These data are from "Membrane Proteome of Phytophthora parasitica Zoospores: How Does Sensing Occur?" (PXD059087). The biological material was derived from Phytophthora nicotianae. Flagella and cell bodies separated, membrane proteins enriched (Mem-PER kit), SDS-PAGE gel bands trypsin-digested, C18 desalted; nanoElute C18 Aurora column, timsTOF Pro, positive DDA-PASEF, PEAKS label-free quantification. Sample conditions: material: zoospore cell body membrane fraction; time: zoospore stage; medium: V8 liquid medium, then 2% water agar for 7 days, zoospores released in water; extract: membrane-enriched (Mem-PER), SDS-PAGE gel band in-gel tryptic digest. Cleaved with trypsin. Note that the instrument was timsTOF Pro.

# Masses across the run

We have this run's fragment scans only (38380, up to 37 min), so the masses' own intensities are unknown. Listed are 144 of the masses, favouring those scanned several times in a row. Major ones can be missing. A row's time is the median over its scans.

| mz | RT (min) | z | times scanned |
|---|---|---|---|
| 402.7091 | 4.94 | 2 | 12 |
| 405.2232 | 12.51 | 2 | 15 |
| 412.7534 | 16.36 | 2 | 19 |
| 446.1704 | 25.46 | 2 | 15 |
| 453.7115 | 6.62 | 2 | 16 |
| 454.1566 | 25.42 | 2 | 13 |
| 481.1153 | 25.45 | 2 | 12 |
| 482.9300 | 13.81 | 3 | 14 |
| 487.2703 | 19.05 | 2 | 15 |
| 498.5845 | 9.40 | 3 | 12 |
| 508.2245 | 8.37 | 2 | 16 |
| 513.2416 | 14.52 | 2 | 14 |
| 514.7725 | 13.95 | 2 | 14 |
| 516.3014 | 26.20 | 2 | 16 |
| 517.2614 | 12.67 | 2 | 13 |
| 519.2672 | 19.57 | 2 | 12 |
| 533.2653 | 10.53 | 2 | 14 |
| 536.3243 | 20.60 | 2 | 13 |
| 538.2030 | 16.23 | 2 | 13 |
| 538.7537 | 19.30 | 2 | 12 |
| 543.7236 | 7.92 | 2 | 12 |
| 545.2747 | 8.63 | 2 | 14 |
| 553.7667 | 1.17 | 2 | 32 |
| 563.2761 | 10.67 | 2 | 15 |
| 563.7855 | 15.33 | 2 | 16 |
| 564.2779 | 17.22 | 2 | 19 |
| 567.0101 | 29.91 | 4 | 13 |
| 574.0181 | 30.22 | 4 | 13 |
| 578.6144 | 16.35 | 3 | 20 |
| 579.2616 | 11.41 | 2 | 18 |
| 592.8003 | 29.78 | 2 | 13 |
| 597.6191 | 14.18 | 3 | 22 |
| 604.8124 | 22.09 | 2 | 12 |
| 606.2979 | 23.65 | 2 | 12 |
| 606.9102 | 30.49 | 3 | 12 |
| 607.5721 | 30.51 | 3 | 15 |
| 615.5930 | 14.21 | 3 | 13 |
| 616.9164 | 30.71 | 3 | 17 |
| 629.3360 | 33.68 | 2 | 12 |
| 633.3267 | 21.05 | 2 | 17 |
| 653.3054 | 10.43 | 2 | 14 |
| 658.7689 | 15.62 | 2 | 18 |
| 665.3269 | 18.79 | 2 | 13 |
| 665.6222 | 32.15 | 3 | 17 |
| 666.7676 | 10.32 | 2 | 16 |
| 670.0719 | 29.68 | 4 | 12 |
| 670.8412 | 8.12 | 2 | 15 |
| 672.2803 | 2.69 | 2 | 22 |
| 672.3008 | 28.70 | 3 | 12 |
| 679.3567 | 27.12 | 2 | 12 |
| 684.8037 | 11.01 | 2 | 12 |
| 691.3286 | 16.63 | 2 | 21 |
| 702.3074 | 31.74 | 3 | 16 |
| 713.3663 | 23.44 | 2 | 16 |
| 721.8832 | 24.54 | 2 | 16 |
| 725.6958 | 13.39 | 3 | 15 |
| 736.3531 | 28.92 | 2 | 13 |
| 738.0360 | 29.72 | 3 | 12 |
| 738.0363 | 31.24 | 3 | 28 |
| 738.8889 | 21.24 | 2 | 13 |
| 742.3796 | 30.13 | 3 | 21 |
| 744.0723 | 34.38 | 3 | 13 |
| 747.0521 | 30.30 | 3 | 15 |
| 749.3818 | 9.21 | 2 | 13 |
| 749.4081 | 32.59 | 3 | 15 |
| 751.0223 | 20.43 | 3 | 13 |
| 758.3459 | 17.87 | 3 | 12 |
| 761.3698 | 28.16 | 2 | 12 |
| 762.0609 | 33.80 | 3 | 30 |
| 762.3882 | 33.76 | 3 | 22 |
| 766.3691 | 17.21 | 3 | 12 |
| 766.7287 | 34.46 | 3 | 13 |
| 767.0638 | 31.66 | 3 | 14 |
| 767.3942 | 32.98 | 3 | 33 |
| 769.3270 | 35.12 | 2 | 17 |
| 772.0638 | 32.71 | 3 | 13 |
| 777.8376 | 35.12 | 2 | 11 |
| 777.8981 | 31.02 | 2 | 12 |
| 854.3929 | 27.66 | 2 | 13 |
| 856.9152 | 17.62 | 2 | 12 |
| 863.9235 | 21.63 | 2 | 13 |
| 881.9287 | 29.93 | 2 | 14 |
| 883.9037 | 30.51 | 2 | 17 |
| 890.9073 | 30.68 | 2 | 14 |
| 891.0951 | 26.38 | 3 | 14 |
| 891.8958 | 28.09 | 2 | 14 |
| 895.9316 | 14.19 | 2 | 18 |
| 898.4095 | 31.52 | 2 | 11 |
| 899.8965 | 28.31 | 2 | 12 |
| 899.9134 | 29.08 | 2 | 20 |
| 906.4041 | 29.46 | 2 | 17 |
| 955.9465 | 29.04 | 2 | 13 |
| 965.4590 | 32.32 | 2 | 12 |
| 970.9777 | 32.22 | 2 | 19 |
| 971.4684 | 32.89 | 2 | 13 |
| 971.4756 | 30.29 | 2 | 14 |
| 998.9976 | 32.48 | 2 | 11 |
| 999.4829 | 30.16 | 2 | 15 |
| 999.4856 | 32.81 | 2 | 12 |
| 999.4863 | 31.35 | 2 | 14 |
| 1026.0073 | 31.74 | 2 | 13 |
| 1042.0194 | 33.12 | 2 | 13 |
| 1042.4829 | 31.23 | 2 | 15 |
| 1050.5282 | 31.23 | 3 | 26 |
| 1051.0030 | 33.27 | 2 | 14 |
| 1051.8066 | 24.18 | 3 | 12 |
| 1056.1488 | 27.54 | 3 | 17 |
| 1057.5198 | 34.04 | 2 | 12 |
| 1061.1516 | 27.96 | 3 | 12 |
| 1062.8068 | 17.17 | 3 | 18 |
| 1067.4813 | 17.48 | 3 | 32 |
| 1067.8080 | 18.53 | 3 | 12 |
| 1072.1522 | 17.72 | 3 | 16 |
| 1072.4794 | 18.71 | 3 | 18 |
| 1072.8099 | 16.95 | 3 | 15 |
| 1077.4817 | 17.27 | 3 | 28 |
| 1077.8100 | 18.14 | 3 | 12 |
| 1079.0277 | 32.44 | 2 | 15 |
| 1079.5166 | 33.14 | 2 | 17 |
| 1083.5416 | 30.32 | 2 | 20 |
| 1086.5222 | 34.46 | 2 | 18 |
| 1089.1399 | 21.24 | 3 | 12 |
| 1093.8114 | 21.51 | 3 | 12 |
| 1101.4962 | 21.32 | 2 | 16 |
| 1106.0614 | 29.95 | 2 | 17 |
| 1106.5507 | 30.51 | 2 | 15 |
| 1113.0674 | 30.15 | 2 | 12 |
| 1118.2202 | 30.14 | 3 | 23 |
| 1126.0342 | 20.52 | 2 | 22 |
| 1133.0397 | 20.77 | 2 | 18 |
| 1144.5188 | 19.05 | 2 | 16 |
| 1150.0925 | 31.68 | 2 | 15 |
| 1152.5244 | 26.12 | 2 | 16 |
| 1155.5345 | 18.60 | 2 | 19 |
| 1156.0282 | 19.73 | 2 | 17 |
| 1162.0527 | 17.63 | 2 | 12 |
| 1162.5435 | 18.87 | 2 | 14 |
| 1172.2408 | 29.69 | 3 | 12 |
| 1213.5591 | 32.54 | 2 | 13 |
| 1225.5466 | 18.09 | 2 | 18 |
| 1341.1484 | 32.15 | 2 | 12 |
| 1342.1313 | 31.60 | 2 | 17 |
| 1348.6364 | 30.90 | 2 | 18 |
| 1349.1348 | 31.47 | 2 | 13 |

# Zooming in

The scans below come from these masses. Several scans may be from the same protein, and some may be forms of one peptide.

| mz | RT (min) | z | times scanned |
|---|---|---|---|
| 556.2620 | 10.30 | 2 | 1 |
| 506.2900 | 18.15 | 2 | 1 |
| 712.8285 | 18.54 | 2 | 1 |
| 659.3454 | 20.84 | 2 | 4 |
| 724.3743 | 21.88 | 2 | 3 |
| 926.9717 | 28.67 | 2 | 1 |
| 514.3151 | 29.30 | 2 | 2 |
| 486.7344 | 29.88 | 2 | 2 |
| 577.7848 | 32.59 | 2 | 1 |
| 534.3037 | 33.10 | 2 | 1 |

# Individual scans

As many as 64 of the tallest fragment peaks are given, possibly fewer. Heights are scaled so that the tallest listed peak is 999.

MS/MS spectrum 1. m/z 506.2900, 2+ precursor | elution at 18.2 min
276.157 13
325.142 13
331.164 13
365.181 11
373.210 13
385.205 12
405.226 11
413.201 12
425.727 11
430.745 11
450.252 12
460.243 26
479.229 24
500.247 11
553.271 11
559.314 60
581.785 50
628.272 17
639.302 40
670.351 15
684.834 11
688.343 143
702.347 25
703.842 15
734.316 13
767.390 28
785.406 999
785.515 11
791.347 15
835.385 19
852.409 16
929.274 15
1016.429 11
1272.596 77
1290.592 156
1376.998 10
Labelled peaks: y2 = 276.157 | y3 = 373.210 | y4 = 460.243 | y5 = 559.314 | y7 = 785.406 | y6-H2O = 670.351 | y7-H2O = 767.390 | internal PEVSPE = 639.302
ID: LIPEVSPEK, 99%

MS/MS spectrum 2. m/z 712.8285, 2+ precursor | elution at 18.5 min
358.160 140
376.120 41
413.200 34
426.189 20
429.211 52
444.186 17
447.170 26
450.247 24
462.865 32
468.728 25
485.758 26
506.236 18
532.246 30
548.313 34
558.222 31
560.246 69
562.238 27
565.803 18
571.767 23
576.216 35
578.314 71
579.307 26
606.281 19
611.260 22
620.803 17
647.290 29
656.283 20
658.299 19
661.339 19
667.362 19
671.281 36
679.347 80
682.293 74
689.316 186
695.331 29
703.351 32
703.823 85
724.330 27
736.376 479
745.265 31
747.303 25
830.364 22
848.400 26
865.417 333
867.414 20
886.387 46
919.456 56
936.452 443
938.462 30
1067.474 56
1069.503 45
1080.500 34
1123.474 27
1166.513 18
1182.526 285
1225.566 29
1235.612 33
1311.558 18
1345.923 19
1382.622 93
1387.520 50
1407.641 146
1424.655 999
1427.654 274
Labelled peaks: y3 = 450.247 | y4 = 578.314 | y5 = 679.347 | y6 = 736.376 | y7 = 865.417 | y8 = 936.452 | y8²⁺ = 468.728 | y9 = 1067.474 | y10 = 1182.526 | y11 = 1311.558 | y11²⁺ = 656.283 | b3 = 358.160 | b5 = 560.246 | y5-H2O = 661.339 | y7-NH3 = 848.400 | y11-H2O²⁺ = 647.290 | b6-H2O = 671.281 | a5 = 532.246 | precursor-H2O²⁺ = 703.823 | internal EDM = 376.120
ID: LEDMAEGTQFQR, 99%

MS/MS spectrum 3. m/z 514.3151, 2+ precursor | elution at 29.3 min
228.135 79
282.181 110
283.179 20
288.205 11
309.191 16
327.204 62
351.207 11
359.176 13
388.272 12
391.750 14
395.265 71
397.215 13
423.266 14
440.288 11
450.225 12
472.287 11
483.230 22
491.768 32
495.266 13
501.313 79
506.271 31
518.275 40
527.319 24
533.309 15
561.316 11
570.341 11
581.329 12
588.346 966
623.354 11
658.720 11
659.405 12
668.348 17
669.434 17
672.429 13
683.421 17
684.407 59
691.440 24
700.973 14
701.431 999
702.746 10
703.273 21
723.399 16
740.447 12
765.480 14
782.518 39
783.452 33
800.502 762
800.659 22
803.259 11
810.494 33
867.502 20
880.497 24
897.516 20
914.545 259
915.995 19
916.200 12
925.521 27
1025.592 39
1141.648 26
Labelled peaks: y2 = 288.205 | y4 = 501.313 | y5 = 588.346 | y6 = 701.431 | y7 = 800.502 | y8 = 914.545 | b2 = 228.135 | b3 = 327.204 | b4 = 440.288 | b5 = 527.319 | y5-H2O = 570.341 | y6-H2O = 683.421 | y6-NH3 = 684.407 | y7-H2O²⁺ = 391.750 | y8-NH3 = 897.516 | b3-H2O = 309.191 | b4-NH3 = 423.266 | b6-H2O = 623.354 | b7-NH3 = 723.399
ID: LNVLSNVIR, 99%

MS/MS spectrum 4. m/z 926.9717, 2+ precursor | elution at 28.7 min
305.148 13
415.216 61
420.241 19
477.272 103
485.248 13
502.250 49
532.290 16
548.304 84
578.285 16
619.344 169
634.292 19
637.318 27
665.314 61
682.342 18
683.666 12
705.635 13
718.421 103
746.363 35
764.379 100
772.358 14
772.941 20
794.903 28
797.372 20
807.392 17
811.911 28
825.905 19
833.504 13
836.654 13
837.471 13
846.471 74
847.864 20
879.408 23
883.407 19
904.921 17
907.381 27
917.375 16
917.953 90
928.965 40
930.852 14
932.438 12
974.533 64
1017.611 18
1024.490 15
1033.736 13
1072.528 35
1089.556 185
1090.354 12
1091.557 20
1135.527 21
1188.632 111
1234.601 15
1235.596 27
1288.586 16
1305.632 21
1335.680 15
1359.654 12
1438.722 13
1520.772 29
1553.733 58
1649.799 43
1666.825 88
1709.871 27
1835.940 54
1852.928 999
Labelled peaks: y4 = 420.241 | y5 = 477.272 | y6 = 548.304 | y7 = 619.344 | y8 = 718.421 | y9 = 846.471 | y10 = 974.533 | y11 = 1089.556 | y12 = 1188.632 | y14 = 1438.722 | y15 = 1553.733 | y16 = 1666.825 | b4 = 415.216 | b5 = 502.250 | b6 = 665.314 | b7 = 764.379 | b8 = 879.408 | b10 = 1135.527 | b11 = 1234.601 | b12 = 1305.632 | y11-NH3 = 1072.528 | y16-NH3 = 1649.799 | b7-H2O = 746.363 | b12-NH3 = 1288.586 | b13-NH3 = 1359.654 | a6 = 637.318 | precursor-H2O²⁺ = 917.953 | precursor = 1852.928
ID: SVLDSYVDQQVAAGTATK, 99%

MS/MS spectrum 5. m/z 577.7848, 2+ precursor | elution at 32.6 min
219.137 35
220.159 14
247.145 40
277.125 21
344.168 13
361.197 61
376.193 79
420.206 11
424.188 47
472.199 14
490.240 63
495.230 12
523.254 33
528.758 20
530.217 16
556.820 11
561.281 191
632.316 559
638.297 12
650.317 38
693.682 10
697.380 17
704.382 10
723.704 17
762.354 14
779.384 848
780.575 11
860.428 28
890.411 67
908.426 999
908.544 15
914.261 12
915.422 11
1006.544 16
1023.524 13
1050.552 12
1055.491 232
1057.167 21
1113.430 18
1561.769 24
Labelled peaks: y2 = 361.197 | y3 = 490.240 | y4 = 561.281 | y5 = 632.316 | y6 = 779.384 | y7 = 908.426 | y8 = 1055.491 | b2 = 247.145 | b3 = 376.193 | b4 = 523.254 | y2-NH3 = 344.168 | y6-NH3 = 762.354 | y7-H2O = 890.411 | internal FEF = 424.188
ID: VFEFAAEWR, 99%

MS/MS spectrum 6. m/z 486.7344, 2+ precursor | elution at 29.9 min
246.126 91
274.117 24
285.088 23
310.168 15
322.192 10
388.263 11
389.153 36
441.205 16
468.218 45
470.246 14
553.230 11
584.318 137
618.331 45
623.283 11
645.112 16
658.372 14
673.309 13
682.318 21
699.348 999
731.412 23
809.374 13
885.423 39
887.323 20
Labelled peaks: y2 = 322.192 | y4 = 584.318 | y5 = 699.348 | y6 = 885.423 | b2 = 274.117 | b3 = 389.153 | y3-NH3 = 468.218 | y5-NH3 = 682.318 | a2 = 246.126
ID: SWDVYFR, 98%

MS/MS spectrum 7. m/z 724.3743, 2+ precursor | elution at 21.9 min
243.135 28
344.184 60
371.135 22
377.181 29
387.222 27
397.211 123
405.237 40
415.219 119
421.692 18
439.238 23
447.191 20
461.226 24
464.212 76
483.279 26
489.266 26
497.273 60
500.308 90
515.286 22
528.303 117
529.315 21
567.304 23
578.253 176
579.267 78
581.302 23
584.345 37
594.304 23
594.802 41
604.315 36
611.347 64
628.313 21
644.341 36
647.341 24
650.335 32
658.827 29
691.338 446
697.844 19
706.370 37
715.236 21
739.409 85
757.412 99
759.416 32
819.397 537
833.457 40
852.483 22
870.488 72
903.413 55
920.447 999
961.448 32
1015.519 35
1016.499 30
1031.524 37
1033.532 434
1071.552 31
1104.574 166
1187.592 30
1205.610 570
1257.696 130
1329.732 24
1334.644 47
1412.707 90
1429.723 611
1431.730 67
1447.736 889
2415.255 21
Labelled peaks: y3 = 377.181 | y4 = 464.212 | y5 = 578.253 | y6 = 691.338 | y7 = 819.397 | y8 = 920.447 | y9 = 1033.532 | y10 = 1104.574 | y11 = 1205.610 | y12 = 1334.644 | b2 = 243.135 | b3 = 344.184 | b4 = 415.219 | b5 = 528.303 | b7 = 757.412 | b8 = 870.488 | b10 = 1071.552 | y4-NH3 = 447.191 | y8-NH3 = 903.413 | y9-H2O = 1015.519 | y9-NH3 = 1016.499 | y11-H2O = 1187.592 | y11-H2O²⁺ = 594.304 | y11-NH3²⁺ = 594.802 | y12-H2O²⁺ = 658.827 | b4-H2O = 397.211 | b6-H2O = 611.347 | b7-H2O = 739.409 | b8-H2O = 852.483 | a4 = 387.222 | a5 = 500.308 | precursor = 1447.736
ID: IETALTQLNSDSR, 99%

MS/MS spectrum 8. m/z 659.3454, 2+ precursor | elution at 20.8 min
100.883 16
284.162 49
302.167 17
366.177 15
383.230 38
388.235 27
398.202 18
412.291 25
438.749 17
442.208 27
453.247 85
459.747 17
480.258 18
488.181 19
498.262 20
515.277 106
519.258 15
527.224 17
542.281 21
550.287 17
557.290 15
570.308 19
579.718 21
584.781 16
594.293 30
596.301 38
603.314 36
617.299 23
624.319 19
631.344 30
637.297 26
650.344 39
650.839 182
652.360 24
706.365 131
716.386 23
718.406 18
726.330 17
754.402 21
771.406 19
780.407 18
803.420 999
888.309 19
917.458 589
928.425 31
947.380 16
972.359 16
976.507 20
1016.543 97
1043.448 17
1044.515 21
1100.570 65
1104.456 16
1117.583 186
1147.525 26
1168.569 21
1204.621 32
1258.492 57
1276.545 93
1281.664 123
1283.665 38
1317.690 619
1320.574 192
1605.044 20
Labelled peaks: y3 = 388.235 | y6 = 706.365 | y7 = 803.420 | y8 = 917.458 | y9 = 1016.543 | y10 = 1117.583 | y11 = 1204.621 | b3 = 302.167 | b5 = 515.277 | y10-NH3 = 1100.570 | y10-H2O²⁺ = 550.287 | y11-NH3²⁺ = 594.293 | b3-H2O = 284.162 | b4-H2O = 383.230 | b5-NH3 = 498.262 | precursor-H2O²⁺ = 650.344 | precursor-NH3²⁺ = 650.839 | precursor = 1317.690
ID: ISTVNPGFNVNR, 99%

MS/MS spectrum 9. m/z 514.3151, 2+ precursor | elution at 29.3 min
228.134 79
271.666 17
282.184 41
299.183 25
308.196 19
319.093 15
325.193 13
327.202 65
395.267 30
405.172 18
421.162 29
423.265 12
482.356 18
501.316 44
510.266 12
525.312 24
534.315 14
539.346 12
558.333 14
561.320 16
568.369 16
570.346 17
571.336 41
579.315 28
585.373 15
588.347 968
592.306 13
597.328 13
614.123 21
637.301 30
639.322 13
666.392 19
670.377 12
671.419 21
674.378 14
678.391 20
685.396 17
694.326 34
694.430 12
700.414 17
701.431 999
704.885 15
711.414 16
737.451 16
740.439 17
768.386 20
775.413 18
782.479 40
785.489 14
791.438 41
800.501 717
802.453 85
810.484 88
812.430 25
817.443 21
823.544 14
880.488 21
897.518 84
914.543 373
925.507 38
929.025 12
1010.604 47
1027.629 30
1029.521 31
The same precursor as scan 3 and at about the same time. Shared peaks include that scan's b2, b3, y4, y5, y6, y7 and y8.
Labelled peaks: y4 = 501.316 | y5 = 588.347 | y6 = 701.431 | y7 = 800.501 | y8 = 914.543 | b2 = 228.134 | b3 = 327.202 | b7 = 740.439 | y8-NH3 = 897.518 | b4-NH3 = 423.265 | precursor = 1027.629
ID: LNVLSNVIR, 99%

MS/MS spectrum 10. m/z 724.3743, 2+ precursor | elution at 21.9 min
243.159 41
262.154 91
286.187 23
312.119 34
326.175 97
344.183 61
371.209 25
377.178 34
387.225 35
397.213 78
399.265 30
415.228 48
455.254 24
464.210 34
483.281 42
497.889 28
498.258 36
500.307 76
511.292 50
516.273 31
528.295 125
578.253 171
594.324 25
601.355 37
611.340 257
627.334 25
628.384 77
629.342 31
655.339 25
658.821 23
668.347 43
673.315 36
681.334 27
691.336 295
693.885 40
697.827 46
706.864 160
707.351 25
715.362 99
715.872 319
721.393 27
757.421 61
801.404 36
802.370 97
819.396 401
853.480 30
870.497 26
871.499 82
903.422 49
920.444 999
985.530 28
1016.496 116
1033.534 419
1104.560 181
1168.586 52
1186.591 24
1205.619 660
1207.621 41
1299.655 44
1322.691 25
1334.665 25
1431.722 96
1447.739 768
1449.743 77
Same precursor as scan 7 and at about the same time. Recurring here: scan 7's y5, y6, y7, y8, y9, y10, y11 and y12.
Labelled peaks: y2 = 262.154 | y3 = 377.178 | y4 = 464.210 | y5 = 578.253 | y6 = 691.336 | y7 = 819.396 | y8 = 920.444 | y9 = 1033.534 | y10 = 1104.560 | y11 = 1205.619 | y12 = 1334.665 | b3 = 344.183 | b5 = 528.295 | b6 = 629.342 | b7 = 757.421 | b8 = 870.497 | b11 = 1186.591 | y6-H2O = 673.315 | y7-NH3 = 802.370 | y8-NH3 = 903.422 | y9-NH3 = 1016.496 | y12-H2O²⁺ = 658.821 | b3-H2O = 326.175 | b4-H2O = 397.213 | b6-H2O = 611.340 | b8-NH3 = 853.480 | b11-H2O = 1168.586 | a5 = 500.307 | a6 = 601.355 | precursor-H2O²⁺ = 715.362 | precursor-NH3²⁺ = 715.872 | precursor = 1447.739 | internal TALT = 387.225
ID: IETALTQLNSDSR, 99%

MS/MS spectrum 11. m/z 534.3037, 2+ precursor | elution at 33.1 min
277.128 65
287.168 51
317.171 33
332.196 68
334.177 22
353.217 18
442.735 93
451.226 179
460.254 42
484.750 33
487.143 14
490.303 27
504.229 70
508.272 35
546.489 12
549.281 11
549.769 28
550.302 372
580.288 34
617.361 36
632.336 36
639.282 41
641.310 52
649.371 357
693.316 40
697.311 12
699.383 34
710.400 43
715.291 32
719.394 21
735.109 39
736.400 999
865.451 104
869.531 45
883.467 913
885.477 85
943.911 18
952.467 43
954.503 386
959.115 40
Labelled peaks: y3 = 451.226 | y4 = 550.302 | y5 = 649.371 | y6 = 736.400 | y7 = 883.467 | y8 = 954.503 | b3 = 332.196 | b6 = 617.361 | y5-NH3 = 632.336 | y7-H2O = 865.451 | internal FSV = 334.177
ID: LAFSVVFER, 90%

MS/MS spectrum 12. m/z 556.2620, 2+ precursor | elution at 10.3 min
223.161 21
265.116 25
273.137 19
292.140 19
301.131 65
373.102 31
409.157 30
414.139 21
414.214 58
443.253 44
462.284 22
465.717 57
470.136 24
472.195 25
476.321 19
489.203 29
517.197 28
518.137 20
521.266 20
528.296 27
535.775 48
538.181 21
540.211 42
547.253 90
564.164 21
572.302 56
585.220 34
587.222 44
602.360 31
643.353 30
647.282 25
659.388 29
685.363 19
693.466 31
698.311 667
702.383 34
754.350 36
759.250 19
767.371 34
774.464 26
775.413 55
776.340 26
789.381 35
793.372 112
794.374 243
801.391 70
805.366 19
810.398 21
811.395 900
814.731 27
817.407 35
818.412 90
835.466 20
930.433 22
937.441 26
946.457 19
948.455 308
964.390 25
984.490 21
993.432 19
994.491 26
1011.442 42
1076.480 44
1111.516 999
Labelled peaks: y6 = 698.311 | y7 = 811.395 | y8 = 948.455 | b2 = 301.131 | b3 = 414.214 | y7-NH3 = 794.374 | a2 = 273.137 | precursor-H2O²⁺ = 547.253 | precursor = 1111.516
ID: YHLGTSYDR, 80%

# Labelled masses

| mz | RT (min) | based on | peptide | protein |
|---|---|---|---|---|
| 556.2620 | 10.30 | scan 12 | YHLGTSYDR (uncertain) | 2-oxoglutarate dehydrogenase, mitochondrial (W2MLJ0), if the peptide is right |
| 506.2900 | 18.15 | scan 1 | LIPEVSPEK | 2-oxoglutarate dehydrogenase, mitochondrial (W2MLJ0) |
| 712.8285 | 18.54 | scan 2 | LEDMAEGTQFQR | 2-oxoglutarate dehydrogenase, mitochondrial (W2MLJ0) |
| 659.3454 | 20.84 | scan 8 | ISTVNPGFNVNR | 2-oxoglutarate dehydrogenase, mitochondrial (W2MLJ0) |
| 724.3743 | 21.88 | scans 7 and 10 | IETALTQLNSDSR | 2-oxoglutarate dehydrogenase, mitochondrial (W2MLJ0) |
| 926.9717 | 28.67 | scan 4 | SVLDSYVDQQVAAGTATK | 2-oxoglutarate dehydrogenase, mitochondrial (W2MLJ0) |
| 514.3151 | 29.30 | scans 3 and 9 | LNVLSNVIR | 2-oxoglutarate dehydrogenase, mitochondrial (W2MLJ0) |
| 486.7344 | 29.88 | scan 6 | SWDVYFR | 2-oxoglutarate dehydrogenase, mitochondrial (W2MLJ0) |
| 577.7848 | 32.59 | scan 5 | VFEFAAEWR | 2-oxoglutarate dehydrogenase, mitochondrial (W2MLJ0) |
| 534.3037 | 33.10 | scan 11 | LAFSVVFER | 2-oxoglutarate dehydrogenase, mitochondrial (W2MLJ0) |

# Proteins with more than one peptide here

- Scans 1, 2, 3, 4, 5, 6, 7, 8, 9, 10 and 11: 9 peptides of 2-oxoglutarate dehydrogenase, mitochondrial (L914_16211, W2MLJ0). These scans cover residues 78-84, 256-264, 313-321, 495-503, 544-561, 627-638, 895-915 and 996-1008 of its 1043 residues. Scan 12 may belong here too.